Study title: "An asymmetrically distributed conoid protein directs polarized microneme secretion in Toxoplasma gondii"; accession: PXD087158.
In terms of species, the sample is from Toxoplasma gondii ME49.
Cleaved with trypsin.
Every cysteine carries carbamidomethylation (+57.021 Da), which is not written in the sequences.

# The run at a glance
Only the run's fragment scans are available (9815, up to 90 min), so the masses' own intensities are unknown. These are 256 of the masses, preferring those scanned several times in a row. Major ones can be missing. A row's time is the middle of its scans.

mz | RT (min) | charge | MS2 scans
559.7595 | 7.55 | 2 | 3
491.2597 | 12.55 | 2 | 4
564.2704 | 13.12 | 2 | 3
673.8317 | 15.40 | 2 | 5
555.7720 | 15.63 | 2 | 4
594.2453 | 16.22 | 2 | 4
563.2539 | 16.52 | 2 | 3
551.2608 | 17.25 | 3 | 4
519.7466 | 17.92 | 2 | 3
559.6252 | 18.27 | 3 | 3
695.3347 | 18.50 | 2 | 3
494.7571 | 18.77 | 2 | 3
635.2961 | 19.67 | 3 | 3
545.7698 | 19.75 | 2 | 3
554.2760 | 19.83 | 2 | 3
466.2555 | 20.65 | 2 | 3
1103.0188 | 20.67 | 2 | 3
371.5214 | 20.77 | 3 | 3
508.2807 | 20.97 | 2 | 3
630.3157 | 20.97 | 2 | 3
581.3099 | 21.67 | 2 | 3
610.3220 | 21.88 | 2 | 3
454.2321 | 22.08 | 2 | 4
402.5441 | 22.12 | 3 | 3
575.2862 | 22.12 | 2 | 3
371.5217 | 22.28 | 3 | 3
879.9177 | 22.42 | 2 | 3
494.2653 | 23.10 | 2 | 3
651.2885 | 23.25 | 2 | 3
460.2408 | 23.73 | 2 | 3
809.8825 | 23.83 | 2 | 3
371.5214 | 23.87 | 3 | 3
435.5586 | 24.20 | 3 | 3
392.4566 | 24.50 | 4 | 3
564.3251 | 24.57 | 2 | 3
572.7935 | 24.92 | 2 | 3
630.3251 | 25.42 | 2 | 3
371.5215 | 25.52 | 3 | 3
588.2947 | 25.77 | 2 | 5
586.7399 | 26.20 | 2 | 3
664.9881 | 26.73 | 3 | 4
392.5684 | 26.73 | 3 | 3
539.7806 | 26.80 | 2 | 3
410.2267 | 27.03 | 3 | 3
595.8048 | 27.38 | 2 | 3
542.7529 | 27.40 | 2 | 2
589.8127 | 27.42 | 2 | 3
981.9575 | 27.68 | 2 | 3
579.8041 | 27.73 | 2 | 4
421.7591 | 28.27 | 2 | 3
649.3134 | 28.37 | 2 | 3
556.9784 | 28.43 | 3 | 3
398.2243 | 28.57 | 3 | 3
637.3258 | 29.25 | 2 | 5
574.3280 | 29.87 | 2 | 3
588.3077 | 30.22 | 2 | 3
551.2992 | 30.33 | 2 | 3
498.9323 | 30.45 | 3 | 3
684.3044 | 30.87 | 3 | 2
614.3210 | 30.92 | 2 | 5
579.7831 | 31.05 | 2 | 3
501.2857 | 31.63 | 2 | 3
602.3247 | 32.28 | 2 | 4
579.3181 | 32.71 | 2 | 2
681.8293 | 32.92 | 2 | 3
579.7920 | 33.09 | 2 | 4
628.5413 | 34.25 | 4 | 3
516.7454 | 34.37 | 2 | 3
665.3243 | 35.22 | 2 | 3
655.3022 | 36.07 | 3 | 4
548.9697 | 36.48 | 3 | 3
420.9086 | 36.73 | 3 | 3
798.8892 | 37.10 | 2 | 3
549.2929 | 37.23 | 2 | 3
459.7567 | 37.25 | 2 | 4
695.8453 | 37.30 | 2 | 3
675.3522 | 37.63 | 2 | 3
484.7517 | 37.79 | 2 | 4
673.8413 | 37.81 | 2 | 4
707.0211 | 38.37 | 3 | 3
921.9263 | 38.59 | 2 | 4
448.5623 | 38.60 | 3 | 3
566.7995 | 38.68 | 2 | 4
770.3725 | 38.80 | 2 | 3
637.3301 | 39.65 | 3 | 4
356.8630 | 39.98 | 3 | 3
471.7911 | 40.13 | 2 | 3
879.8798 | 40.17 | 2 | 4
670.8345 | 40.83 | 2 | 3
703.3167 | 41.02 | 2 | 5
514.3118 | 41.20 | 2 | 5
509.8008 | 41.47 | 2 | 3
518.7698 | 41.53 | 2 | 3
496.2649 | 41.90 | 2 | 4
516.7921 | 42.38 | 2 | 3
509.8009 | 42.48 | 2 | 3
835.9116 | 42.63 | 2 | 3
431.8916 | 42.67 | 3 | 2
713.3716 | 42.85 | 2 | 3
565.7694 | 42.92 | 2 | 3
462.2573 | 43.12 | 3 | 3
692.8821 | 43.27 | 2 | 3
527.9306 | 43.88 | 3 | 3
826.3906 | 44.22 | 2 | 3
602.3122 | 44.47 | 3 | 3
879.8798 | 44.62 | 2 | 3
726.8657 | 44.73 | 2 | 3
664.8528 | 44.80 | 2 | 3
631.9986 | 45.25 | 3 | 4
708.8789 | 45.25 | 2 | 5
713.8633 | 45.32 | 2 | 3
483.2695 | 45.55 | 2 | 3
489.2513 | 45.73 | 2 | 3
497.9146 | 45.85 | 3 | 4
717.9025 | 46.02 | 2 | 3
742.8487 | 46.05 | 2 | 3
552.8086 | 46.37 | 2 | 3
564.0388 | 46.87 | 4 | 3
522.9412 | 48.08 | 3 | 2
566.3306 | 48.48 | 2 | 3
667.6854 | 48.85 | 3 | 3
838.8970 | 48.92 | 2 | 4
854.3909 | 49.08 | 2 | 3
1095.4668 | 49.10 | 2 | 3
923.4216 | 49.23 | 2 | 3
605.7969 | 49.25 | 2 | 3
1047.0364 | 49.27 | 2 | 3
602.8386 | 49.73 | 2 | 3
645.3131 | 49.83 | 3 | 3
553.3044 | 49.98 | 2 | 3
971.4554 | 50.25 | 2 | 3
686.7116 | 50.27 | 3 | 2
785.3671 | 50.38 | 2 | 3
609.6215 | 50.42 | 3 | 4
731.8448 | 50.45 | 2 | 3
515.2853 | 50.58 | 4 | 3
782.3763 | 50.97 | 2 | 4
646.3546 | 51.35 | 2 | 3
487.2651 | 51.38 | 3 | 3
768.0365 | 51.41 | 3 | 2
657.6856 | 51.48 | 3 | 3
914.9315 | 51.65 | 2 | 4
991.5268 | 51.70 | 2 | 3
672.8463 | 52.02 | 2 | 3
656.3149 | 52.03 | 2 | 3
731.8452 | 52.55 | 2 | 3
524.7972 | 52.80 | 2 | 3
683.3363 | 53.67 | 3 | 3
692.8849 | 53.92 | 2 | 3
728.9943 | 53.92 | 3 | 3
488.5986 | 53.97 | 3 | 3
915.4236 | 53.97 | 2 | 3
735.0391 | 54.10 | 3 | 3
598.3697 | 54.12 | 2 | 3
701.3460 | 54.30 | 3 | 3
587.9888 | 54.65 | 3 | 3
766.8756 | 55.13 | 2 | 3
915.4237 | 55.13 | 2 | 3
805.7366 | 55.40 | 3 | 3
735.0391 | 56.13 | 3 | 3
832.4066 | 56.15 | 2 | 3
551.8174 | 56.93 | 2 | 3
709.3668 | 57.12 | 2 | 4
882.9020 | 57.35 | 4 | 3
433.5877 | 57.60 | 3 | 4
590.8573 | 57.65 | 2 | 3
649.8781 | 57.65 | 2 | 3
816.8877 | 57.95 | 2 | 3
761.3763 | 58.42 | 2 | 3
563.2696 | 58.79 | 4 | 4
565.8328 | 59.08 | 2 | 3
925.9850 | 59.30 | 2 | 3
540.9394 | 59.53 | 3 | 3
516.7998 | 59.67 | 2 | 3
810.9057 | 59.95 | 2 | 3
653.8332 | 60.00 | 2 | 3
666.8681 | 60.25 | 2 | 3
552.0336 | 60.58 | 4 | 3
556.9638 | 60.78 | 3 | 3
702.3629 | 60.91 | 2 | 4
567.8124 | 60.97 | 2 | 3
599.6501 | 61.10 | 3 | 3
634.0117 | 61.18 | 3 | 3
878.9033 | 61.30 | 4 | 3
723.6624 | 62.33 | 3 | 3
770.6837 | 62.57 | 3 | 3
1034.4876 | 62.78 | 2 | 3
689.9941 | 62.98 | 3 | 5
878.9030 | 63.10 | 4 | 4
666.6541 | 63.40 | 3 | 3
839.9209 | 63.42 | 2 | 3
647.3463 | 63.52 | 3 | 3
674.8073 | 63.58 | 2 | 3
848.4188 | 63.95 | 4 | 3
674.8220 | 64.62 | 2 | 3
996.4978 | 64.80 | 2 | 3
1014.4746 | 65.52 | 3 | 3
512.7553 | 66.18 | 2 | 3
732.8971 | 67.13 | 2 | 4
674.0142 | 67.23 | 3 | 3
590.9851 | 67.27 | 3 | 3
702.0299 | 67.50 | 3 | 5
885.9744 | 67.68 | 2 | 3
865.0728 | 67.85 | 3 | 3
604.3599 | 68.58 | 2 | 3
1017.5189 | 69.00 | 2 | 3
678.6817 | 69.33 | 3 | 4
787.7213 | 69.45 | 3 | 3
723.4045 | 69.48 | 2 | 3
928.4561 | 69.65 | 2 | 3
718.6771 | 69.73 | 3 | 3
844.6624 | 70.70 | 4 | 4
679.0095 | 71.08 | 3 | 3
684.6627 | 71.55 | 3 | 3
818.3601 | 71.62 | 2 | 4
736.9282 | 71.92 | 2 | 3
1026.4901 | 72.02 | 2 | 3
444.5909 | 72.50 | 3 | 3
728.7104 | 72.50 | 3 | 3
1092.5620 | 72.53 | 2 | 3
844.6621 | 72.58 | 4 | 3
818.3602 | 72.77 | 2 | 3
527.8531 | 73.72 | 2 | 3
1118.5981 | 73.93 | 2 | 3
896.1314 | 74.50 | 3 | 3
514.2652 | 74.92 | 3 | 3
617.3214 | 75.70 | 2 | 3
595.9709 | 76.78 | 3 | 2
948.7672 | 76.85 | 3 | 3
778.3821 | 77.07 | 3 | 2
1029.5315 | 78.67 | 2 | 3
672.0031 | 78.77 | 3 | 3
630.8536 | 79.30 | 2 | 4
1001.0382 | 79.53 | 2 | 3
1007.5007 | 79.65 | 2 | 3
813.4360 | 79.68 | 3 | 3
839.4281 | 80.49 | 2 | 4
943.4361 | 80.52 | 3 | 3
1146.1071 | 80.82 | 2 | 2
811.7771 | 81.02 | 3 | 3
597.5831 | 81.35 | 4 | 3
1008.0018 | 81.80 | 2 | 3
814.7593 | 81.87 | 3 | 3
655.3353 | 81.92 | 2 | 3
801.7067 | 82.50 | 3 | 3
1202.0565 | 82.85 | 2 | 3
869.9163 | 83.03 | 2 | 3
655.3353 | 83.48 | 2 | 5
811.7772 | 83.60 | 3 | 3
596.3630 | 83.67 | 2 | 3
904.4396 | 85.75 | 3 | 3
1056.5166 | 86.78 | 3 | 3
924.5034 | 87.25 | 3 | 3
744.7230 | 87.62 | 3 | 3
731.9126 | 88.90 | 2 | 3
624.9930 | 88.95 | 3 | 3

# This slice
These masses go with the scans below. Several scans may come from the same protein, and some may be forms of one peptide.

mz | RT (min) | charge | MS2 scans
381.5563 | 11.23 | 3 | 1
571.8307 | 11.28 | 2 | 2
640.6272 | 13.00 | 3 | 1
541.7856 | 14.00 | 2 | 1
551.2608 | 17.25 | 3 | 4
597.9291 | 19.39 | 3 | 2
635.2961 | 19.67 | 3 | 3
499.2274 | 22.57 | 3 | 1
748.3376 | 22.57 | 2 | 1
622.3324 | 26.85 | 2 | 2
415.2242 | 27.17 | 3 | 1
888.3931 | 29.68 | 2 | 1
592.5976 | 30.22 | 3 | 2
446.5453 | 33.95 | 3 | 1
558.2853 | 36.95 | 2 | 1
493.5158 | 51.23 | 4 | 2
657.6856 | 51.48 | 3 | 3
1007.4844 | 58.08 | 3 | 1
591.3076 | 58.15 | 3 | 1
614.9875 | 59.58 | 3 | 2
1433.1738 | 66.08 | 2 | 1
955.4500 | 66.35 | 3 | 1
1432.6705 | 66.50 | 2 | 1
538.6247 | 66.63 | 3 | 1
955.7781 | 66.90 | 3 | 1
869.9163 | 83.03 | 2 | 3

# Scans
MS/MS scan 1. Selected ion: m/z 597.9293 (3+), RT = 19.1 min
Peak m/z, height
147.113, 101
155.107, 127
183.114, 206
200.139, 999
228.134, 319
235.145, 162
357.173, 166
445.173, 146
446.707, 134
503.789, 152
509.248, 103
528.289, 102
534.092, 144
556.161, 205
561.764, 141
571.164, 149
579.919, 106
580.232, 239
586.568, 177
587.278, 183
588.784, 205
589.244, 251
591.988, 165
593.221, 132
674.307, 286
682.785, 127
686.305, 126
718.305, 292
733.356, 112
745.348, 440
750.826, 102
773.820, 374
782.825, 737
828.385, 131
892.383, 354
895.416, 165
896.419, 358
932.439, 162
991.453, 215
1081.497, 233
Sequence: NLEADEEVM[Oxidation]ASSSEHK
Conf.: 99%
Protein: Splicing factor Cactin (TGME49_244380, S8GPP8)
Peak labels: y(1) (147.113), a(2) (200.139), b(2) (228.134), b(3) (357.173), y(5) (587.278), y(6) (674.307), y(12)++ (682.785), y(13)-CH4SO++ (686.305), y(13)++ (718.305), y(7) (745.348), y(14)-CH4SO++ (750.826), y(14)-H2O++ (773.820), y(14)++ (782.825), y(8)-CH4SO (828.385), y(8) (892.383), y(9) (991.453)

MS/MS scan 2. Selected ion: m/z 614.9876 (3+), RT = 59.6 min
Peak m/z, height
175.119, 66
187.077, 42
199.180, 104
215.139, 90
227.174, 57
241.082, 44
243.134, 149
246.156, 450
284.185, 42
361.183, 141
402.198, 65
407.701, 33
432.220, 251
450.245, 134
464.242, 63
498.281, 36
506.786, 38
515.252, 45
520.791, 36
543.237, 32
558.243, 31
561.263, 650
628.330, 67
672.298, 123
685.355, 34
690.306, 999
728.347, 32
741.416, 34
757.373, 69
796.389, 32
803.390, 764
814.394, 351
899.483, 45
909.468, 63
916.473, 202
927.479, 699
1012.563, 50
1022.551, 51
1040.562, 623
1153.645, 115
Sequence: AKGEELEGLLLEEADAR
Conf.: 99%
Protein: Splicing factor Cactin (TGME49_244380, S8GPP8)
Peak labels: y(1) (175.119), int(LL-CO) (199.180), int(EL-CO) (215.139), int(LL) (227.174), int(EL) (243.134), y(2) (246.156), y(3) (361.183), y(7)++ (402.198), b(8)++ (407.701), y(4) (432.220), b(9)++ (464.242), y(5) (561.263), b(6) (628.330), y(6)-H2O (672.298), y(6) (690.306), b(7) (757.373), b(8)-H2O (796.389), y(7) (803.390), b(8) (814.394), a(9) (899.483), b(9)-H2O (909.468), y(8) (916.473), b(9) (927.479), a(10) (1012.563), b(10)-H2O (1022.551), b(10) (1040.562), b(11) (1153.645)

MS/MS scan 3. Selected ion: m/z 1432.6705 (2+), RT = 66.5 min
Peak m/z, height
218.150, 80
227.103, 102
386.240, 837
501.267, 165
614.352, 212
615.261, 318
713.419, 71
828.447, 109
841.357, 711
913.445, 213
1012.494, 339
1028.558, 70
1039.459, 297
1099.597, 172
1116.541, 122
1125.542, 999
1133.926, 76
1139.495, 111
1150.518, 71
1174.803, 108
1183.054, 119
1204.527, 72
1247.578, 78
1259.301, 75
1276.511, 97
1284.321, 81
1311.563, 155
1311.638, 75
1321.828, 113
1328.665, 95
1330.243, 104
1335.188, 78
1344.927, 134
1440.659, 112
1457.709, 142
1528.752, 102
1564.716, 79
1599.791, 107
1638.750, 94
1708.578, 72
Sequence: AGLEEDPEPTPEAAENDASLDVLDPAAK
Conf.: 99%
Protein: Splicing factor Cactin (TGME49_244380, S8GPP8)
Peak labels: y(2) (218.150), int(PE) (227.103), y(4) (386.240), y(5) (501.267), y(6) (614.352), b(6) (615.261), y(7) (713.419), y(8) (828.447), b(8) (841.357), y(18)++ (913.445), y(20)++ (1012.494), y(10) (1028.558), b(10) (1039.459), y(11) (1099.597), y(22)-H2O++ (1116.541), y(22)++ (1125.542), y(23)++ (1183.054), y(24)++ (1247.578), y(13)-NH3 (1311.638), y(13) (1328.665), y(14) (1457.709), y(15) (1528.752), y(16) (1599.791)

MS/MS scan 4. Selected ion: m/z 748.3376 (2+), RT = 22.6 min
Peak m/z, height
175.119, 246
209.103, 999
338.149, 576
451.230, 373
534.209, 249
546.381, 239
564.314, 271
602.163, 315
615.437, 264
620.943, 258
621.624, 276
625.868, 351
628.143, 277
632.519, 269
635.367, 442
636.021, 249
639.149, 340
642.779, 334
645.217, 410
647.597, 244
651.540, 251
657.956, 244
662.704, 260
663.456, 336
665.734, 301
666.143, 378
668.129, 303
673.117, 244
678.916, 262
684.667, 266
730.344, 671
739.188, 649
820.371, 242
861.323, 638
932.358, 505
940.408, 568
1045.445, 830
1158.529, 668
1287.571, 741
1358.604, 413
Sequence: HAEILAPDDDEDR
Conf.: 99%
Protein: Splicing factor Cactin (TGME49_244380, S8GPP8)
Peak labels: y(1) (175.119), b(2) (209.103), b(3) (338.149), b(4) (451.230), b(5) (564.314), y(7) (861.323), y(8) (932.358), y(9) (1045.445), y(10) (1158.529), y(11) (1287.571), y(12) (1358.604)

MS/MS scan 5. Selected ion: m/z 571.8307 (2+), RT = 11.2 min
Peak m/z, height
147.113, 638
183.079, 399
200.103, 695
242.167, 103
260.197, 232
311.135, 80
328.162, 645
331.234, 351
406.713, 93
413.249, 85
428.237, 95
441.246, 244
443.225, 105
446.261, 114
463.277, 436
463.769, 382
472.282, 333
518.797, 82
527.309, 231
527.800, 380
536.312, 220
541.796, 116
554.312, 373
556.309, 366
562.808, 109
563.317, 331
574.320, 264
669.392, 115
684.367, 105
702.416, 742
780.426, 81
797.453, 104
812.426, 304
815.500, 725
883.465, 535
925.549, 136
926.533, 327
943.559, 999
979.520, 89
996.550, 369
Sequence: AQQIKQDAIK
Conf.: 99%
Protein: Splicing factor Cactin (TGME49_244380, S8GPP8)
Peak labels: y(1) (147.113), b(2)-NH3 (183.079), b(2) (200.103), y(2) (260.197), b(3)-NH3 (311.135), b(3) (328.162), y(3) (331.234), b(7)++ (406.713), a(4) (413.249), b(4) (441.246), int(KQDA) (443.225), y(4) (446.261), y(8)-H2O++ (463.277), y(8)-NH3++ (463.769), y(8)++ (472.282), y(9)-H2O++ (527.309), y(9)-NH3++ (527.800), y(9)++ (536.312), y(5)-H2O (556.309), parent-NH3++ (563.317), y(5) (574.320), y(6) (702.416), b(7) (812.426), y(7) (815.500), b(8) (883.465), y(8)-H2O (925.549), y(8)-NH3 (926.533), y(8) (943.559), b(9)-NH3 (979.520), b(9) (996.550)

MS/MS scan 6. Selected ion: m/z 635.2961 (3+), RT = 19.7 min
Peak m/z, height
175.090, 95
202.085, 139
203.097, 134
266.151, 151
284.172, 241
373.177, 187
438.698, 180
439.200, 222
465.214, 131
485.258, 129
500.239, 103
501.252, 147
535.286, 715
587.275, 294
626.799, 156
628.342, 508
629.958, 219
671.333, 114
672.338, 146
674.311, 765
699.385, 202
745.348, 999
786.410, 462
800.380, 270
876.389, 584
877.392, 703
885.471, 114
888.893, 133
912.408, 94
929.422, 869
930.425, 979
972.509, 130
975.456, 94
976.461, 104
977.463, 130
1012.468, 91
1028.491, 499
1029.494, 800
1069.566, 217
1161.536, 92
Compared with scan 1, this peptide measures about 112.10 Da heavier. The peaks in common include scan 1's y(5), y(6) and y(7).
Sequence: KNLEADEEVMASSSEHK
Conf.: 99%
Protein: Splicing factor Cactin (TGME49_244380, S8GPP8)
Peak labels: y(2) (284.172), y(7)++ (373.177), y(8)++ (438.698), b(8)++ (465.214), y(5) (587.275), b(6) (671.333), y(6) (674.311), y(7) (745.348), b(7) (800.380), y(8) (876.389), b(8) (929.422), b(8) isotope (930.425), y(9) (975.456), y(9) isotope (976.461), b(9) (1028.491)

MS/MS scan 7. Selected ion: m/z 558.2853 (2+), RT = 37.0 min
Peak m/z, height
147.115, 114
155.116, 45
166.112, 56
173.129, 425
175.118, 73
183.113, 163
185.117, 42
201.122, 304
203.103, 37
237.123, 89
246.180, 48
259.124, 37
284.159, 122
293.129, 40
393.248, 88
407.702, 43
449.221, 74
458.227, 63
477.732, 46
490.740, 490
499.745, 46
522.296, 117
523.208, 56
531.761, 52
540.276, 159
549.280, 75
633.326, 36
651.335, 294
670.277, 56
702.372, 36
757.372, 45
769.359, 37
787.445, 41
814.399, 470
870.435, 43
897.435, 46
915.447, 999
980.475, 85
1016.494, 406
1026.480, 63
Sequence: VTTYEEFVK
Conf.: 99%
Protein: Splicing factor Cactin (TGME49_244380, S8GPP8)
Peak labels: y(1) (147.115), a(2) (173.129), b(2)-H2O (183.113), b(2) (201.122), int(TT) (203.103), y(2) (246.180), b(3)-H2O (284.159), y(3) (393.248), y(6)++ (407.702), y(7)-H2O++ (449.221), y(7)++ (458.227), y(8)-H2O++ (499.745), y(4) (522.296), parent-H2O++ (549.280), y(5)-H2O (633.326), y(5) (651.335), y(6) (814.399), y(7)-H2O (897.435), y(7) (915.447), y(8) (1016.494)

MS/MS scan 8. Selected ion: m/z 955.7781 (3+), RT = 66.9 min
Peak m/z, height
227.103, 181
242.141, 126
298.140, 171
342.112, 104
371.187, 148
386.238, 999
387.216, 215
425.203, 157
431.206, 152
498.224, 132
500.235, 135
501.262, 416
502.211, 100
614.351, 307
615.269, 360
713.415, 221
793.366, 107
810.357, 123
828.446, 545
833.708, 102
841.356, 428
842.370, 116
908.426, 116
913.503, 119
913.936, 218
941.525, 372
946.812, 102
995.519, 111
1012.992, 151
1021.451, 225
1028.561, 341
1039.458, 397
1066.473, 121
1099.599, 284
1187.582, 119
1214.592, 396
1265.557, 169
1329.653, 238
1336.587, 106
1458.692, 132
Against scan 3, this peptide measures about 0.99 Da heavier. The peaks in common include that scan's b(10), y(4), y(5), y(6), y(7), y(8), y(10) and y(11). Shifted by that mass, divided by the ion's charge: scan 3's y(13) to 1329.653, y(14) to 1458.692, y(18)++ to 913.936, y(20)++ to 1012.992.
Sequence: AGLEEDPEPTPEAAEN[Deamidated]DASLDVLDPAAK
Conf.: 98%
Protein: Splicing factor Cactin (TGME49_244380, S8GPP8)
Peak labels: int(PE) (227.103), int(PEA) (298.140), b(4) (371.187), y(4) (386.238), int(PEPT) (425.203), b(5) (500.235), y(5) (501.262), y(6) (614.351), b(6) (615.269), y(7) (713.415), y(8) (828.446), b(8) (841.356), y(18)++ (913.936), y(9) (941.525), y(20)++ (1012.992), b(10)-H2O (1021.451), y(10) (1028.561), b(10) (1039.458), y(11) (1099.599), b(12) (1265.557), y(13) (1329.653), b(13) (1336.587), y(14) (1458.692)

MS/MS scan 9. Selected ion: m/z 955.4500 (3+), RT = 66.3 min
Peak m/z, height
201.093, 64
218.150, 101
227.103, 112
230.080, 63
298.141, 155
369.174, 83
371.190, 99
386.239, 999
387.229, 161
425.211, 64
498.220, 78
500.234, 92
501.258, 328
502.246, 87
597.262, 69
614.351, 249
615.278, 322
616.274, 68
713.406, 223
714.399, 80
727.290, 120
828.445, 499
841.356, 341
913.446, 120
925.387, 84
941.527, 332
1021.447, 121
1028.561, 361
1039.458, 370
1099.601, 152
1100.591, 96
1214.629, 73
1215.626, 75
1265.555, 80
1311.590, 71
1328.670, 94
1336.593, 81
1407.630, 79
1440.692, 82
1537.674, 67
Same neutral mass as scan 3, at another charge and at about the same time. The peaks in common include scan 3's y(2), y(4), y(6), y(8), y(10), y(11), y(13) and y(18)++.
Sequence: AGLEEDPEPTPEAAENDASLDVLDPAAK
Conf.: 99%
Protein: Splicing factor Cactin (TGME49_244380, S8GPP8)
Peak labels: y(2) (218.150), int(PE) (227.103), int(PEA) (298.141), int(PEAA) (369.174), b(4) (371.190), y(4) (386.239), int(PEAAE) (498.220), b(5) (500.234), y(6) (614.351), y(8) (828.445), b(8) (841.356), y(18)++ (913.446), y(9) (941.527), b(10)-H2O (1021.447), y(10) (1028.561), b(10) (1039.458), y(11) (1099.601), y(12) (1214.629), y(12) isotope (1215.626), b(12) (1265.555), y(13) (1328.670), b(13) (1336.593), b(14) (1407.630), y(14)-NH3 (1440.692)

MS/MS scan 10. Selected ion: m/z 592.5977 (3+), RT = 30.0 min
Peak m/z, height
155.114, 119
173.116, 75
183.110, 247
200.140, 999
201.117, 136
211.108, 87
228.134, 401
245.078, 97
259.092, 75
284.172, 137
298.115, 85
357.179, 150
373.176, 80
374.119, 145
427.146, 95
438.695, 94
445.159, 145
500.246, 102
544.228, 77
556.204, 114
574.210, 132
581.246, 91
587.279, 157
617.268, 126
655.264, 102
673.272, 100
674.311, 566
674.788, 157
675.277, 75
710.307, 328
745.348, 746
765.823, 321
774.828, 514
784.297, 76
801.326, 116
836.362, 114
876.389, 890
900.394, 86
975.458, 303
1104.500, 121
Relative to scan 1, the neutral mass is about 15.99 Da lighter. Recurring here: scan 1's b(2), b(3), y(5), y(6) and y(7). Shifted by that mass, divided by the ion's charge: that scan's y(8) to 876.389, y(9) to 975.458, y(12)++ to 674.788, y(13)++ to 710.307, y(14)++ to 774.828.
Sequence: NLEADEEVMASSSEHK
Conf.: 99%
Protein: Splicing factor Cactin (TGME49_244380, S8GPP8)
Peak labels: a(2) (200.140), b(2)-NH3 (211.108), b(2) (228.134), int(DE) (245.078), int(EE) (259.092), y(2) (284.172), b(3) (357.179), y(7)++ (373.176), int(DEE) (374.119), y(8)++ (438.695), int(EADE) (445.159), y(4) (500.246), y(5) (587.279), y(6) (674.311), y(12)++ (674.788), y(13)++ (710.307), y(7) (745.348), y(14)-H2O++ (765.823), y(14)++ (774.828), b(7)-NH3 (784.297), b(7) (801.326), y(8) (876.389), b(8) (900.394), y(9) (975.458), y(10) (1104.500)

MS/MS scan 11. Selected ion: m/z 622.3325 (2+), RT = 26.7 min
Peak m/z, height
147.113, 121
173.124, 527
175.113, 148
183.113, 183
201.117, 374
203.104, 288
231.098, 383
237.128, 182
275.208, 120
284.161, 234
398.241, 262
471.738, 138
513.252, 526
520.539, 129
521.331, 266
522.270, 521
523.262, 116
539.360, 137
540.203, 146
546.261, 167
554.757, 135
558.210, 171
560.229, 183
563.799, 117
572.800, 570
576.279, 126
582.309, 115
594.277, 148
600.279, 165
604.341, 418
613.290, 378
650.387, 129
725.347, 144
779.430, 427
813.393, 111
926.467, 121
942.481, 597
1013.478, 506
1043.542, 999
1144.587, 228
Relative to scan 7, the neutral mass is about 128.09 Da heavier. The peaks in common include scan 7's y(1). Shifted by that mass, divided by the ion's charge: scan 7's y(4) to 650.387 (y(5) here), y(5) to 779.430 (y(6) here), y(7) to 1043.542 (y(8) here), y(7)++ to 522.270 (y(8)++ here), y(8) to 1144.587 (y(9) here).
Sequence: VTTYEEFVKK
Conf.: 99%
Protein: Splicing factor Cactin (TGME49_244380, S8GPP8)
Peak labels: y(1) (147.113), b(2)-H2O (183.113), int(TT) (203.104), y(2) (275.208), b(3)-H2O (284.161), y(8)++ (522.270), y(9)-H2O++ (563.799), y(9)++ (572.800), b(5) (594.277), y(5) (650.387), y(6) (779.430), y(8) (1043.542), y(9) (1144.587)

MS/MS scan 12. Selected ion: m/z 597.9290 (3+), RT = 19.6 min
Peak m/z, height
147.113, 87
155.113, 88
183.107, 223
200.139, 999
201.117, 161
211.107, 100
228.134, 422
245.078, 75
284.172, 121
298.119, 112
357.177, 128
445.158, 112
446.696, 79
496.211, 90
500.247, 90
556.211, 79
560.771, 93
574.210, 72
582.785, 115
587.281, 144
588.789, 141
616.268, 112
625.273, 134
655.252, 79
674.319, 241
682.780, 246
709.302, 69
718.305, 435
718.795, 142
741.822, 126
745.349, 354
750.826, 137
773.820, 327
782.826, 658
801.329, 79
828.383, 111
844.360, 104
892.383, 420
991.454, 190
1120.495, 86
The same precursor as scan 1. The peaks in common include scan 1's y(1), y(5), y(7), y(8), y(9), y(12)++, y(13)++ and y(14)++.
Sequence: NLEADEEVM[Oxidation]ASSSEHK
Conf.: 99%
Protein: Splicing factor Cactin (TGME49_244380, S8GPP8)
Peak labels: y(1) (147.113), a(2) (200.139), b(2)-NH3 (211.107), b(2) (228.134), int(DE) (245.078), y(2) (284.172), b(3) (357.177), int(EADE) (445.158), y(8)++ (446.696), y(4) (500.247), y(5) (587.281), y(11)-H2O++ (616.268), y(11)++ (625.273), b(6)-NH3 (655.252), y(12)++ (682.780), y(13)-H2O++ (709.302), y(13)++ (718.305), y(7) (745.349), y(14)-CH4SO++ (750.826), y(14)-H2O++ (773.820), y(14)++ (782.826), b(7) (801.329), y(8)-CH4SO (828.383), y(8) (892.383), y(9) (991.454), y(10) (1120.495)

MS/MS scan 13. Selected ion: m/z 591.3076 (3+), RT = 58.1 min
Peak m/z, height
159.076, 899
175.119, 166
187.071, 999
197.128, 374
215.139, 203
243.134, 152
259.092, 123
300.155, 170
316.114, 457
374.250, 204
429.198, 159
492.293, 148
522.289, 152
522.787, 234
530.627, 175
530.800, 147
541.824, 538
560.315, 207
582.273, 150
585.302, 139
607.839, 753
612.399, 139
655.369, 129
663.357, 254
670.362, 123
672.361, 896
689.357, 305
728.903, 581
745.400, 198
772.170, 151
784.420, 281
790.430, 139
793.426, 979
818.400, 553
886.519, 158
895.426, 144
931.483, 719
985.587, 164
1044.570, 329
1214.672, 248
Sequence: GEELEGLLLEEADARK
Conf.: 99%
Protein: Splicing factor Cactin (TGME49_244380, S8GPP8)
Peak labels: a(2) (159.076), b(2) (187.071), int(EL-CO) (215.139), int(EL) (243.134), int(EE) (259.092), int(LEG) (300.155), b(3) (316.114), y(3) (374.250), b(4) (429.198), y(9)++ (522.787), y(5) (560.315), parent-H2O+++ (585.302), y(11)++ (607.839), y(12)-H2O++ (663.357), y(12)++ (672.361), y(6) (689.357), y(13)++ (728.903), y(14)-H2O++ (784.420), y(14)++ (793.426), y(7) (818.400), y(8) (931.483), y(9) (1044.570), y(11) (1214.672)

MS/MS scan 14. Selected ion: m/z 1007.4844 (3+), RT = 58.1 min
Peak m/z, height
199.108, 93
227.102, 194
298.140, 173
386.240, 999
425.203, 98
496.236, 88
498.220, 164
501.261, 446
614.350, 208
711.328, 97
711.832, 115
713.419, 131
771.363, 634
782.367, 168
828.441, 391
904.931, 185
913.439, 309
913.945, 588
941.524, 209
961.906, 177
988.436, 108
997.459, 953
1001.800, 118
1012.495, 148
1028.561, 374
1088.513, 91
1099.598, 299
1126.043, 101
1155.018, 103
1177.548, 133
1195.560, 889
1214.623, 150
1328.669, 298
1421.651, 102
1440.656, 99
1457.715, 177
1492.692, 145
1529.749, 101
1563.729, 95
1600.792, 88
Compared with scan 9, this peptide measures about 156.10 Da heavier. Recurring here: that scan's y(6), y(8), y(9), y(10), y(11), y(12), y(13) and y(18)++. Moved by the same mass: scan 9's b(8) to 997.459 (b(9) here), b(10) to 1195.560 (b(11) here), b(12) to 1421.651 (b(13) here), b(13) to 1492.692 (b(14) here), b(14) to 1563.729 (b(15) here).
Sequence: RAGLEEDPEPTPEAAENDASLDVLDPAAK
Conf.: 99%
Protein: Splicing factor Cactin (TGME49_244380, S8GPP8)
Peak labels: int(PT) (199.108), int(PE) (227.102), int(PEA) (298.140), y(4) (386.240), int(PEPT) (425.203), int(PTPEA) (496.236), int(PEAAE) (498.220), y(5) (501.261), y(6) (614.350), b(13)++ (711.328), b(13)++ isotope (711.832), y(7) (713.419), b(7) (771.363), b(15)++ (782.367), y(8) (828.441), y(18)-NH3++ (904.931), y(18)++ (913.439), y(18)++ isotope (913.945), y(9) (941.524), b(19)-NH3++ (988.436), b(9) (997.459), parent-NH3+++ (1001.800), y(20)++ (1012.495), y(10) (1028.561), y(11) (1099.598), b(11)-H2O (1177.548), b(11) (1195.560), y(12) (1214.623), y(13) (1328.669), b(13) (1421.651), y(14) (1457.715), b(14) (1492.692), b(15) (1563.729)

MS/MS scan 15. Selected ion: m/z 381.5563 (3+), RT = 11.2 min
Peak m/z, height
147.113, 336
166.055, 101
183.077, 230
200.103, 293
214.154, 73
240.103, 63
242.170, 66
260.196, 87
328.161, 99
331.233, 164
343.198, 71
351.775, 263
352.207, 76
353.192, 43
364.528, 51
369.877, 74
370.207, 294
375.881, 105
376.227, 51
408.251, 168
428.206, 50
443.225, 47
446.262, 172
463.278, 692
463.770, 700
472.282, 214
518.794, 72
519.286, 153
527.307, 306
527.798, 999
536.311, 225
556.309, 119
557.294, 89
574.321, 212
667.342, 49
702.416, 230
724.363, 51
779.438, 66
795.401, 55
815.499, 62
Same neutral mass as scan 5, at another charge and at about the same time. Recurring here: that scan's y(2), y(3), y(4), y(5), y(6), y(7), y(8)++ and y(9)++.
Sequence: AQQIKQDAIK
Conf.: 99%
Protein: Splicing factor Cactin (TGME49_244380, S8GPP8)
Peak labels: y(1) (147.113), b(2)-NH3 (183.077), b(2) (200.103), y(2) (260.196), b(3) (328.161), y(3) (331.233), y(6)-NH3++ (343.198), int(QQI) (370.207), parent-NH3+++ (375.881), y(7)++ (408.251), int(KQDA) (443.225), y(4) (446.262), y(8)-H2O++ (463.278), y(8)-NH3++ (463.770), y(8)++ (472.282), y(9)-H2O++ (527.307), y(9)-NH3++ (527.798), y(9)++ (536.311), y(5)-H2O (556.309), y(5)-NH3 (557.294), y(5) (574.321), y(6) (702.416), b(7)-NH3 (795.401), y(7) (815.499)

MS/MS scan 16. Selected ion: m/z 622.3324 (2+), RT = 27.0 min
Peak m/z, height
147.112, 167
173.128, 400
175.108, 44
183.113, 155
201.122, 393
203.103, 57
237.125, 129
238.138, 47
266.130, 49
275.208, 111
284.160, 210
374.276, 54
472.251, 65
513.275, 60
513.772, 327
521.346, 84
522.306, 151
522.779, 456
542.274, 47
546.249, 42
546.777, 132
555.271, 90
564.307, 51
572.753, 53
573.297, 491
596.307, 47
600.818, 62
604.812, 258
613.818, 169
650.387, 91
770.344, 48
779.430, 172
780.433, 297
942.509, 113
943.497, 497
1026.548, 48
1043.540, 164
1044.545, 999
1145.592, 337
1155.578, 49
The same precursor as scan 11 and at about the same time. Shared peaks include scan 11's y(1), y(2), y(5), y(6) and y(8).
Sequence: VTTYEEFVKK
Conf.: 99%
Protein: Splicing factor Cactin (TGME49_244380, S8GPP8)
Peak labels: y(1) (147.112), a(2) (173.128), b(2)-H2O (183.113), b(2) (201.122), y(2) (275.208), b(3)-H2O (284.160), y(3) (374.276), y(4) (521.346), parent-NH3++ (613.818), y(5) (650.387), y(6) (779.430), y(8) (1043.540)

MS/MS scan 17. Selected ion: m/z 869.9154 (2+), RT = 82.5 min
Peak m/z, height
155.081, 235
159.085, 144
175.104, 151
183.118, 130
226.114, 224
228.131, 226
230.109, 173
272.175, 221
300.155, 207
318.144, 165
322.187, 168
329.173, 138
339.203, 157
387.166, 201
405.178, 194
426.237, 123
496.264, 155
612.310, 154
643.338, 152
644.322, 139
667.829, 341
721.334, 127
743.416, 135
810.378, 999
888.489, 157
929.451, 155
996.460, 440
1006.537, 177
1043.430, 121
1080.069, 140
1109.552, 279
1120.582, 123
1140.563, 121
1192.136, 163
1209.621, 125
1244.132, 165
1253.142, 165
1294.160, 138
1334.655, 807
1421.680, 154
Sequence: GPYSPQLWPFDEFR
Conf.: 99%
Protein: Splicing factor Cactin (TGME49_244380, S8GPP8)
Peak labels: b(2) (155.081), b(3) (318.144), y(2) (322.187), int(PQL) (339.203), b(4)-H2O (387.166), b(4) (405.178), int(SPQL) (426.237), y(10)++ (667.829), y(6) (810.378), b(8) (929.451), y(7) (996.460), y(8) (1109.552), y(10) (1334.655), y(11) (1421.680)

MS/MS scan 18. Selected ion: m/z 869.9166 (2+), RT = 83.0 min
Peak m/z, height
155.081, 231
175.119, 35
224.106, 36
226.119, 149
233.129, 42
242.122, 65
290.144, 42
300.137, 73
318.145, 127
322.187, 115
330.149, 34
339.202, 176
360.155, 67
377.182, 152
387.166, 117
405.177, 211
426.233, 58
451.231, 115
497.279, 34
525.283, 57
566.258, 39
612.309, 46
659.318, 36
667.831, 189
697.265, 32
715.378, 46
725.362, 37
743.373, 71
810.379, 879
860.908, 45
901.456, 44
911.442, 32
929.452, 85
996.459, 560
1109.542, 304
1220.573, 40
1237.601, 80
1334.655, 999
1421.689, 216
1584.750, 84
Same precursor as scan 17. Shared peaks include that scan's b(8), y(2), y(6), y(7), y(8), y(10), y(10)++ and y(11).
Sequence: GPYSPQLWPFDEFR
Conf.: 99%
Protein: Splicing factor Cactin (TGME49_244380, S8GPP8)
Peak labels: b(2) (155.081), y(1) (175.119), int(PQ) (226.119), b(3)-H2O (300.137), b(3) (318.145), y(2) (322.187), int(PQL) (339.202), int(PFD) (360.155), a(4) (377.182), b(4)-H2O (387.166), b(4) (405.177), int(SPQL) (426.233), y(3) (451.231), int(PQLW) (525.283), y(4) (566.258), y(10)-NH3++ (659.318), y(10)++ (667.831), a(7) (715.378), b(7)-H2O (725.362), b(7) (743.373), y(6) (810.379), parent-H2O++ (860.908), a(8) (901.456), b(8)-H2O (911.442), b(8) (929.452), y(7) (996.459), y(8) (1109.542), y(9)-NH3 (1220.573), y(9) (1237.601), y(10) (1334.655), y(11) (1421.689), y(12) (1584.750)

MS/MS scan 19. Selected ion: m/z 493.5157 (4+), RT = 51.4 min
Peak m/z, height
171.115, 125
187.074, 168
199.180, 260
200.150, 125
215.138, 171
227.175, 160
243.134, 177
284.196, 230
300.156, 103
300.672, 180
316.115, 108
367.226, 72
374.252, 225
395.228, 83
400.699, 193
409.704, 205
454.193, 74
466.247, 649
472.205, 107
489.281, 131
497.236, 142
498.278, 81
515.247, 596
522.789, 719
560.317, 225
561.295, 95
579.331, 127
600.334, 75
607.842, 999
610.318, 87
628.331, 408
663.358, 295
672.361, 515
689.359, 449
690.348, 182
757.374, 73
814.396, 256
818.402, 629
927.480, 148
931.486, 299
Compared with scan 2, this peptide measures about 128.09 Da heavier. Shared peaks include that scan's b(6), b(7), b(8) and b(9). Shifted by that mass: that scan's y(2) to 374.252 (y(3) here), y(3) to 489.281 (y(4) here), y(4) to 560.317 (y(5) here), y(5) to 689.359 (y(6) here), y(6) to 818.402 (y(7) here).
Sequence: AKGEELEGLLLEEADARK
Conf.: 99%
Protein: Splicing factor Cactin (TGME49_244380, S8GPP8)
Peak labels: int(GL) (171.115), int(GE) (187.074), int(LL-CO) (199.180), int(EL-CO) (215.138), int(LL) (227.175), int(EL) (243.134), int(GLL) (284.196), int(LEG) (300.156), int(GEE) (316.115), y(3) (374.252), y(7)-H2O++ (400.699), y(7)++ (409.704), y(8)++ (466.247), y(4) (489.281), b(5)-H2O (497.236), b(5) (515.247), y(9)++ (522.789), y(5) (560.317), y(10)++ (579.331), a(6) (600.334), y(11)++ (607.842), b(6)-H2O (610.318), b(6) (628.331), y(12)-H2O++ (663.358), y(12)++ (672.361), y(6) (689.359), b(7) (757.374), b(8) (814.396), y(7) (818.402), b(9) (927.480), y(8) (931.486)

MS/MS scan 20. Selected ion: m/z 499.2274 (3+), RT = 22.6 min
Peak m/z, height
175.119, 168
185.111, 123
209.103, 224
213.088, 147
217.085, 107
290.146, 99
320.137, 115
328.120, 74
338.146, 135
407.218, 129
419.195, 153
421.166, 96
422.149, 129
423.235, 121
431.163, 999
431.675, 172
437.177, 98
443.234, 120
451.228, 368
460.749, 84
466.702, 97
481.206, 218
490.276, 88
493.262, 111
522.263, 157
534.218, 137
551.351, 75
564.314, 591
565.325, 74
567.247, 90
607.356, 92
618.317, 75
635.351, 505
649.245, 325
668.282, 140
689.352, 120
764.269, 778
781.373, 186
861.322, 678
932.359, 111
The same neutral mass as scan 4, in a different charge state and at about the same time. The peaks in common include scan 4's b(2), b(3), b(4), b(5), y(1), y(7) and y(8).
Sequence: HAEILAPDDDEDR
Conf.: 99%
Protein: Splicing factor Cactin (TGME49_244380, S8GPP8)
Peak labels: y(1) (175.119), b(2) (209.103), int(PD) (213.088), y(2) (290.146), b(3)-H2O (320.137), b(3) (338.146), a(4) (423.235), y(7)++ (431.163), b(4) (451.228), y(4) (534.218), b(5) (564.314), a(6) (607.356), b(6) (635.351), y(5) (649.245), y(6) (764.269), y(7) (861.322), y(8) (932.359)

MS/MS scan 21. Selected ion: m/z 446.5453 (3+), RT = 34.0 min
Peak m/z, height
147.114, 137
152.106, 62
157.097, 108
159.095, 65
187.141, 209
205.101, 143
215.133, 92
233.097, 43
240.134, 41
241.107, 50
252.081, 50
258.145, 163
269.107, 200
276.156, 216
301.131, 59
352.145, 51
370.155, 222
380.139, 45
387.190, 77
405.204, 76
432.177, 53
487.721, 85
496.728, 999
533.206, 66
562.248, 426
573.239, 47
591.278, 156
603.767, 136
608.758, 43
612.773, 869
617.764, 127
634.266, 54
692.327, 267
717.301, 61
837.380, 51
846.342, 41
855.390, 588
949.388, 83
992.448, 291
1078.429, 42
Sequence: LTMHYTWEEK
Conf.: 99%
Protein: Splicing factor Cactin (TGME49_244380, S8GPP8)
Peak labels: y(1) (147.114), int(TM-CO) (205.101), int(TM) (233.097), y(2)-H2O (258.145), int(MH) (269.107), y(2) (276.156), int(HY) (301.131), int(TMH-H2O) (352.145), int(TMH) (370.155), y(3)-H2O (387.190), y(7)-H2O++ (487.721), y(7)++ (496.728), y(8)++ (562.248), y(4) (591.278), y(9)-H2O++ (603.767), y(9)++ (612.773), y(5) (692.327), y(6)-H2O (837.380), y(6) (855.390), y(7) (992.448)

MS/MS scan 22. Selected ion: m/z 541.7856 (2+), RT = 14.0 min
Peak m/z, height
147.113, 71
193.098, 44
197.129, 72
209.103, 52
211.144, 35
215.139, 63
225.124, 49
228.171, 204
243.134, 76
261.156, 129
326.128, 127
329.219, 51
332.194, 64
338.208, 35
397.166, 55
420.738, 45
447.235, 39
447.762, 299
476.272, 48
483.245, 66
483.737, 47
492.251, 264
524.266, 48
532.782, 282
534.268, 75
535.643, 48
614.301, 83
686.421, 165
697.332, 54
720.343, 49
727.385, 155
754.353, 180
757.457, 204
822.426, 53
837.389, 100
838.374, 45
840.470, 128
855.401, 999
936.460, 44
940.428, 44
Sequence: VKTGYSWNK
Conf.: 99%
Protein: Splicing factor Cactin (TGME49_244380, S8GPP8)
Peak labels: y(1) (147.113), b(2)-NH3 (211.144), b(2) (228.171), y(2) (261.156), b(3) (329.219), y(3) (447.235), y(8)-H2O++ (483.245), y(8)-NH3++ (483.737), y(8)++ (492.251), parent-H2O++ (532.782), y(4) (534.268), y(5) (697.332), y(6) (754.353), y(7)-H2O (837.389), y(7)-NH3 (838.374), y(7) (855.401), b(8) (936.460)

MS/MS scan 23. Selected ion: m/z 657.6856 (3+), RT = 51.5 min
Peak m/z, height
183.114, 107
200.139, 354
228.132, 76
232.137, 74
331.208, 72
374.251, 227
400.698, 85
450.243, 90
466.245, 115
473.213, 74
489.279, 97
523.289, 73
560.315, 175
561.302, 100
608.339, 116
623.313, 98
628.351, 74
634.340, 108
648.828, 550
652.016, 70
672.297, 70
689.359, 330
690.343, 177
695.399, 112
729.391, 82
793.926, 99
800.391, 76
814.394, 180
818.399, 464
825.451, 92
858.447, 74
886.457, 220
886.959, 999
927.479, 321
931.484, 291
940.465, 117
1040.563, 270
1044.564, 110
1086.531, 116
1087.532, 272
The same neutral mass as scan 19, at another charge and at about the same time. Shared peaks include that scan's b(9), y(3), y(4), y(5), y(6), y(7), y(8) and y(8)++.
Sequence: AKGEELEGLLLEEADARK
Conf.: 99%
Protein: Splicing factor Cactin (TGME49_244380, S8GPP8)
Peak labels: b(2)-NH3 (183.114), b(2) (200.139), y(3) (374.251), y(7)-H2O++ (400.698), y(8)++ (466.245), y(4) (489.279), y(5) (560.315), y(6) (689.359), y(7)-H2O (800.391), b(8) (814.394), y(7) (818.399), y(16)++ (886.457), b(9) (927.479), y(8) (931.484), b(10) (1040.563), y(9) (1044.564)

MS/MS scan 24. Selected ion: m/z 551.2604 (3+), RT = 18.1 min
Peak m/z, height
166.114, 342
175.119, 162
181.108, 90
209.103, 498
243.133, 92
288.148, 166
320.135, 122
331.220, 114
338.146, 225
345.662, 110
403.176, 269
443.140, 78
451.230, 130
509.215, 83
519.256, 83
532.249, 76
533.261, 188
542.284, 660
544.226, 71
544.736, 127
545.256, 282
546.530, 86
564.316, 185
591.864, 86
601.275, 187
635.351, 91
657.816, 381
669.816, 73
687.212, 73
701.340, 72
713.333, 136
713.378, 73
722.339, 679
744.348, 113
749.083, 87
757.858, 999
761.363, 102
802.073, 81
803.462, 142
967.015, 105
Relative to scan 4, this peptide measures about 156.10 Da heavier. Recurring here: that scan's b(2), b(3), b(4), b(5) and y(1).
Sequence: HAEILAPDDDEDRR
Conf.: 99%
Protein: Splicing factor Cactin (TGME49_244380, S8GPP8)
Peak labels: y(2)++ (166.114), y(1) (175.119), a(2) (181.108), b(2) (209.103), int(EI) (243.133), y(4)++ (288.148), b(3)-H2O (320.135), y(2) (331.220), b(3) (338.146), y(5)++ (345.662), y(6)++ (403.176), int(PDDD) (443.140), b(4) (451.230), y(8)++ (509.215), y(9)++ (544.736), parent-H2O+++ (545.256), b(5) (564.316), y(10)++ (601.275), b(6) (635.351), y(11)++ (657.816), int(PDDDED) (687.212), y(12)-H2O++ (713.333), y(12)++ (722.339), y(13)++ (757.858)

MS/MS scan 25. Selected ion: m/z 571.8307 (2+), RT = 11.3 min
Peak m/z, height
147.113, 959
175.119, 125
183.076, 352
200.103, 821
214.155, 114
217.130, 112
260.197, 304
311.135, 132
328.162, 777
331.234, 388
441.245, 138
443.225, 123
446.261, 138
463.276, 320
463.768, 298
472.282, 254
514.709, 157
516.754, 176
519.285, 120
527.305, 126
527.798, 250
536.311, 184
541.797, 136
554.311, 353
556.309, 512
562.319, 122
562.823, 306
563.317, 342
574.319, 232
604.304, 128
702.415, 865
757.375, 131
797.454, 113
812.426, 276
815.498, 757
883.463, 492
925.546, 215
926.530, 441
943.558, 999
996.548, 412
The same precursor as scan 5 and at about the same time. Shared peaks include scan 5's y(3), y(4), y(5), y(6), y(7), y(8), y(8)++ and y(9)++.
Sequence: AQQIKQDAIK
Conf.: 99%
Protein: Splicing factor Cactin (TGME49_244380, S8GPP8)
Peak labels: y(1) (147.113), b(2)-NH3 (183.076), b(2) (200.103), y(2) (260.197), b(3)-NH3 (311.135), b(3) (328.162), y(3) (331.234), b(4) (441.245), int(KQDA) (443.225), y(4) (446.261), y(8)-H2O++ (463.276), y(8)-NH3++ (463.768), y(8)++ (472.282), y(9)-H2O++ (527.305), y(9)-NH3++ (527.798), y(9)++ (536.311), y(5)-H2O (556.309), parent-H2O++ (562.823), parent-NH3++ (563.317), y(5) (574.319), y(6) (702.415), b(7) (812.426), y(7) (815.498), b(8) (883.463), y(8)-H2O (925.546), y(8)-NH3 (926.530), y(8) (943.558), b(9) (996.548)

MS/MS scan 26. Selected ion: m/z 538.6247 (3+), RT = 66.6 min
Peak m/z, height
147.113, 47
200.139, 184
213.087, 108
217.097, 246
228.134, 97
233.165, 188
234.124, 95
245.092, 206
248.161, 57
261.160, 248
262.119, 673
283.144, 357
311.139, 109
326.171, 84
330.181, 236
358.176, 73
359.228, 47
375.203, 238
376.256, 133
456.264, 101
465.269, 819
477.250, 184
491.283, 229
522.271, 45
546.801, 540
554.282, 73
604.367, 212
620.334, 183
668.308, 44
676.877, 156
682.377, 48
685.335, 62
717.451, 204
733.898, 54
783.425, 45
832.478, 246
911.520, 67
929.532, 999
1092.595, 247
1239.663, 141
Sequence: FNIFYPDLIDKTK
Conf.: 99%
Protein: Splicing factor Cactin (TGME49_244380, S8GPP8)
Peak labels: y(1) (147.113), int(NI-CO) (200.139), int(PD) (213.087), int(NI) (228.134), int(IF-CO) (233.165), a(2) (234.124), b(2)-NH3 (245.092), y(2) (248.161), int(IF) (261.160), b(2) (262.119), int(FY-CO) (283.144), int(FY) (311.139), int(PDL) (326.171), b(3)-NH3 (358.176), y(6)++ (359.228), b(3) (375.203), y(3) (376.256), y(8)-H2O++ (456.264), y(8)++ (465.269), y(4) (491.283), b(4) (522.271), y(9)++ (546.801), int(PDLID) (554.282), y(5) (604.367), y(10)++ (620.334), b(5)-NH3 (668.308), y(11)++ (676.877), int(PDLIDK) (682.377), b(5) (685.335), y(6) (717.451), y(12)++ (733.898), y(7) (832.478), y(8)-H2O (911.520), y(8) (929.532), y(9) (1092.595), y(10) (1239.663)

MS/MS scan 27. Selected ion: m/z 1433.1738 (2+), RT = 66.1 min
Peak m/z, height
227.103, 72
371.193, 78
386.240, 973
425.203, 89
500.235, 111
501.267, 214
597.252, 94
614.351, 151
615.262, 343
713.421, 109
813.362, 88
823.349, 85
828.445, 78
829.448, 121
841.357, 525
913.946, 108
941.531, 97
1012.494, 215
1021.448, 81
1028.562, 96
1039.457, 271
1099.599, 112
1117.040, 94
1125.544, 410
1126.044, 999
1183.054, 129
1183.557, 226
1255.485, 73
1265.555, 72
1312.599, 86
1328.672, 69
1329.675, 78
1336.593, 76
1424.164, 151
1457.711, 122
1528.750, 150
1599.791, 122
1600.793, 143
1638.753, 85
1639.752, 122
Sequence: AGLEEDPEPTPEAAENDASLDVLDPAAK selected as M+1
Conf.: 99%
Protein: Splicing factor Cactin (TGME49_244380, S8GPP8)
Peak labels: int(PE) (227.103), b(4) (371.193), y(4) (386.240), int(PEPT) (425.203), b(5) (500.235), y(5) (501.267), b(6)-H2O (597.252), y(6) (614.351), b(6) (615.262), y(7) (713.421), a(8) (813.362), b(8)-H2O (823.349), y(8) (828.445), y(8) isotope (829.448), b(8) (841.357), y(9) (941.531), y(20)++ (1012.494), b(10)-H2O (1021.448), y(10) (1028.562), b(10) (1039.457), y(11) (1099.599), y(22)++ (1125.544), y(22)++ isotope (1126.044), y(23)++ (1183.054), y(23)++ isotope (1183.557), b(12) (1265.555), y(13) (1328.672), y(13) isotope (1329.675), b(13) (1336.593), parent-NH3++ (1424.164), y(14) (1457.711), y(15) (1528.750), y(16) (1599.791), y(16) isotope (1600.793)

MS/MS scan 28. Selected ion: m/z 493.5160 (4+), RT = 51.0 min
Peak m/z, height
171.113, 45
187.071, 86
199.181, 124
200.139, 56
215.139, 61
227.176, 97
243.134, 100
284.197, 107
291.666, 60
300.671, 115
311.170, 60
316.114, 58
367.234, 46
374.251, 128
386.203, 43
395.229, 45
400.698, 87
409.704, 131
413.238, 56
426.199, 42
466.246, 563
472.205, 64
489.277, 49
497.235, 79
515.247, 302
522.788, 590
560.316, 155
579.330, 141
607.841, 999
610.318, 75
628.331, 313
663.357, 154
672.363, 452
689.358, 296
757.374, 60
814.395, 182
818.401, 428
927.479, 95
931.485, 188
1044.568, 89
Same neutral mass as scan 23, in a different charge state and at about the same time. Shared peaks include that scan's y(3), y(4), y(5), y(6), y(7), y(8), y(8)++ and y(9).
Sequence: AKGEELEGLLLEEADARK
Conf.: 99%
Protein: Splicing factor Cactin (TGME49_244380, S8GPP8)
Peak labels: int(GL) (171.113), int(GE) (187.071), int(LL-CO) (199.181), b(2) (200.139), int(EL-CO) (215.139), int(LL) (227.176), int(EL) (243.134), int(GLL) (284.197), y(8)+++ (311.170), int(GEE) (316.114), y(3) (374.251), b(4) (386.203), y(7)-H2O++ (400.698), y(7)++ (409.704), int(LEGL) (413.238), y(8)++ (466.246), y(4) (489.277), b(5)-H2O (497.235), b(5) (515.247), y(9)++ (522.788), y(5) (560.316), y(10)++ (579.330), y(11)++ (607.841), b(6)-H2O (610.318), b(6) (628.331), y(12)-H2O++ (663.357), y(12)++ (672.363), y(6) (689.358), b(7) (757.374), b(8) (814.395), y(7) (818.401), b(9) (927.479), y(8) (931.485), y(9) (1044.568)

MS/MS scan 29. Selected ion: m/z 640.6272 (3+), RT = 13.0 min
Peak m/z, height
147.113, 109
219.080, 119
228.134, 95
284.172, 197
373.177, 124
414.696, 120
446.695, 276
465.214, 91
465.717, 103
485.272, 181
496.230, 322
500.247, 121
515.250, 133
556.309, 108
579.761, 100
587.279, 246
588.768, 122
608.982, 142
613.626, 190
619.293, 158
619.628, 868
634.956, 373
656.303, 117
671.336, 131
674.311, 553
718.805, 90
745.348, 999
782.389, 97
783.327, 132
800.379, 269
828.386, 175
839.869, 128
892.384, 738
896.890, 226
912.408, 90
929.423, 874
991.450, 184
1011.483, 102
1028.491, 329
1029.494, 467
Compared with scan 6, the neutral mass is about 15.99 Da heavier. The peaks in common include scan 6's b(8), b(8)++, b(9), y(2), y(5), y(6), y(7) and y(7)++. Shifted by that mass, divided by the ion's charge: that scan's y(8) to 892.384, y(8)++ to 446.695, y(9) to 991.450.
Sequence: KNLEADEEVM[Oxidation]ASSSEHK
Conf.: 99%
Protein: Splicing factor Cactin (TGME49_244380, S8GPP8)
Peak labels: y(1) (147.113), int(M[Oxidation]A) (219.080), int(NL) (228.134), y(2) (284.172), y(7)++ (373.177), y(8)-CH4SO++ (414.696), y(8)++ (446.695), b(8)++ (465.214), b(8)++ isotope (465.717), b(4) (485.272), y(9)++ (496.230), y(4) (500.247), b(5) (556.309), y(5) (587.279), parent-CH4SO+++ (619.293), parent-NH3+++ (634.956), y(6)-H2O (656.303), b(6) (671.336), y(6) (674.311), y(7) (745.348), b(7) (800.379), y(8)-CH4SO (828.386), y(8) (892.384), b(8) (929.423), y(9) (991.450), b(9) (1028.491)

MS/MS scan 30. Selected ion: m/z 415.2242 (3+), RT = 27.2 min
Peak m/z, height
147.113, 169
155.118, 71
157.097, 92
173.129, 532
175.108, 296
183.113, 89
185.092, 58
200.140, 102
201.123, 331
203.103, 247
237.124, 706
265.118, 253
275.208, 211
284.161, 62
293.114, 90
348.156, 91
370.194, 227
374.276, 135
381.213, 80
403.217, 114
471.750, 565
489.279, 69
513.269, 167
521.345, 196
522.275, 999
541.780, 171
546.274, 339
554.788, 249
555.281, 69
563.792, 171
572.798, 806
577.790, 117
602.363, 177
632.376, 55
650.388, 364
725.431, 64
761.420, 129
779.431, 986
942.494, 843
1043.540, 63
The same neutral mass as scan 11, in a different charge state and at about the same time. The peaks in common include that scan's y(1), y(2), y(5), y(6), y(8), y(8)++ and y(9)++.
Sequence: VTTYEEFVKK
Conf.: 99%
Protein: Splicing factor Cactin (TGME49_244380, S8GPP8)
Peak labels: y(1) (147.113), a(2) (173.129), int(TT-CO) (175.108), b(2)-H2O (183.113), int(TT-H2O) (185.092), b(2) (201.123), int(TT) (203.103), int(TY-CO) (237.124), int(TY) (265.118), y(2) (275.208), b(3)-H2O (284.161), int(YE) (293.114), y(3) (374.276), y(6)-H2O++ (381.213), y(7)++ (471.750), y(8)-H2O++ (513.269), y(4) (521.345), y(8)++ (522.275), y(9)-H2O++ (563.792), y(9)++ (572.798), y(5)-H2O (632.376), y(5) (650.388), y(6)-H2O (761.420), y(6) (779.431), y(7) (942.494), y(8) (1043.540)

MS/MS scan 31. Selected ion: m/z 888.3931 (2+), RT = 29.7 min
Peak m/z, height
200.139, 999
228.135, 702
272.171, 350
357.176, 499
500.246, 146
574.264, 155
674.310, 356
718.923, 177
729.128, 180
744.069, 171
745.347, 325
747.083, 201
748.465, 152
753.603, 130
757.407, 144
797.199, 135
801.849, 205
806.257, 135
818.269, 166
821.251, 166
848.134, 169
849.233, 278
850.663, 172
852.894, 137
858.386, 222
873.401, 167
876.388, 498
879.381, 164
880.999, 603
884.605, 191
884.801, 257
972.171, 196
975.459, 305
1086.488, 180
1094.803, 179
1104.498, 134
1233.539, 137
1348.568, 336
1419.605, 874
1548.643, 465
The same neutral mass as scan 10, in a different charge state and at about the same time. Recurring here: that scan's b(2), b(3), y(4), y(6), y(7), y(8), y(9) and y(10).
Sequence: NLEADEEVMASSSEHK
Conf.: 99%
Protein: Splicing factor Cactin (TGME49_244380, S8GPP8)
Peak labels: a(2) (200.139), b(2) (228.135), b(3) (357.176), y(4) (500.246), y(6) (674.310), y(7) (745.347), y(8) (876.388), parent-H2O++ (879.381), y(9) (975.459), y(10)-H2O (1086.488), y(10) (1104.498), y(11) (1233.539), y(12) (1348.568), y(13) (1419.605), y(14) (1548.643)

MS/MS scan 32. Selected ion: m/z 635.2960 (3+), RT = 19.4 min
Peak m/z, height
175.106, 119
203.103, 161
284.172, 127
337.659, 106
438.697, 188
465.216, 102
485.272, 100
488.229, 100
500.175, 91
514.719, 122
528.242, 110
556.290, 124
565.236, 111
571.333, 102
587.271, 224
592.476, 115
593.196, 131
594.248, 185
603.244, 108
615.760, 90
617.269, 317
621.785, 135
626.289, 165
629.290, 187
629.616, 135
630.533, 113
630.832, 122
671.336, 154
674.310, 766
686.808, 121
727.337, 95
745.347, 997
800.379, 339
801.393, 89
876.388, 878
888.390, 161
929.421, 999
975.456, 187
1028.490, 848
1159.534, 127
Same precursor as scan 6 and at about the same time. Shared peaks include scan 6's b(8)++, b(9), y(2), y(6), y(7), y(8), y(8)++ and y(9).
Sequence: KNLEADEEVMASSSEHK
Conf.: 99%
Protein: Splicing factor Cactin (TGME49_244380, S8GPP8)
Peak labels: y(2) (284.172), y(6)++ (337.659), y(8)++ (438.697), b(8)++ (465.216), b(4) (485.272), y(9)++ (488.229), y(11)++ (617.269), parent-H2O+++ (629.290), parent-NH3+++ (629.616), b(6) (671.336), y(6) (674.310), y(7)-H2O (727.337), y(7) (745.347), b(7) (800.379), y(8) (876.388), y(16)++ (888.390), b(8) (929.421), y(9) (975.456), b(9) (1028.490), b(10) (1159.534)

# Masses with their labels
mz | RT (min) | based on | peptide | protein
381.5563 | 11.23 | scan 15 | AQQIKQDAIK | Splicing factor Cactin (S8GPP8)
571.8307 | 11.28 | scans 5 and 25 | AQQIKQDAIK | Splicing factor Cactin (S8GPP8)
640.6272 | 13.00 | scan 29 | KNLEADEEVM[Oxidation]ASSSEHK | Splicing factor Cactin (S8GPP8)
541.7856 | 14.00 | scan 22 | VKTGYSWNK | Splicing factor Cactin (S8GPP8)
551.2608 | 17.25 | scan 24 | HAEILAPDDDEDRR | Splicing factor Cactin (S8GPP8)
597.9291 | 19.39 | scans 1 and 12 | NLEADEEVM[Oxidation]ASSSEHK | Splicing factor Cactin (S8GPP8)
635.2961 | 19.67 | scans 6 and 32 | KNLEADEEVMASSSEHK | Splicing factor Cactin (S8GPP8)
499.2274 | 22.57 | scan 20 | HAEILAPDDDEDR | Splicing factor Cactin (S8GPP8)
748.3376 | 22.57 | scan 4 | HAEILAPDDDEDR | Splicing factor Cactin (S8GPP8)
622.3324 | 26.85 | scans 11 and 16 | VTTYEEFVKK | Splicing factor Cactin (S8GPP8)
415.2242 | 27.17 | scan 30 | VTTYEEFVKK | Splicing factor Cactin (S8GPP8)
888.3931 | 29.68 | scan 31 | NLEADEEVMASSSEHK | Splicing factor Cactin (S8GPP8)
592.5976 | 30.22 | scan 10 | NLEADEEVMASSSEHK | Splicing factor Cactin (S8GPP8)
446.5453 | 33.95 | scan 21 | LTMHYTWEEK | Splicing factor Cactin (S8GPP8)
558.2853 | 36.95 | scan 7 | VTTYEEFVK | Splicing factor Cactin (S8GPP8)
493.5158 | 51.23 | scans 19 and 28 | AKGEELEGLLLEEADARK | Splicing factor Cactin (S8GPP8)
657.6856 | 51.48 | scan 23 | AKGEELEGLLLEEADARK | Splicing factor Cactin (S8GPP8)
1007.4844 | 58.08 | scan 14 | RAGLEEDPEPTPEAAENDASLDVLDPAAK | Splicing factor Cactin (S8GPP8)
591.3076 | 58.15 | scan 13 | GEELEGLLLEEADARK | Splicing factor Cactin (S8GPP8)
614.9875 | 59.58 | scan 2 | AKGEELEGLLLEEADAR | Splicing factor Cactin (S8GPP8)
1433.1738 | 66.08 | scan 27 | AGLEEDPEPTPEAAENDASLDVLDPAAK selected as M+1 | Splicing factor Cactin (S8GPP8)
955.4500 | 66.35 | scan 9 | AGLEEDPEPTPEAAENDASLDVLDPAAK | Splicing factor Cactin (S8GPP8)
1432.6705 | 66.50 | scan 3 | AGLEEDPEPTPEAAENDASLDVLDPAAK | Splicing factor Cactin (S8GPP8)
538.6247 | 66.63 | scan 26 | FNIFYPDLIDKTK | Splicing factor Cactin (S8GPP8)
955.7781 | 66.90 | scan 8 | AGLEEDPEPTPEAAEN[Deamidated]DASLDVLDPAAK | Splicing factor Cactin (S8GPP8)
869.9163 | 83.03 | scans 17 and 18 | GPYSPQLWPFDEFR | Splicing factor Cactin (S8GPP8)

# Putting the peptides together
- Scans 1, 2, 3, 4, 5, 6, 7, 8, 9, 10, 11, 12, 13, 14, 15, 16, 17, 18, 19, 20, 21, 22, 23, 24, 25, 26, 27, 28, 29, 30, 31 and 32: 16 peptides of Splicing factor Cactin (TGME49_244380, S8GPP8). These scans cover residues 394-411, 415-424, 459-486, 501-539, 542-568, 580-588 and 609-621 of its 688 residues.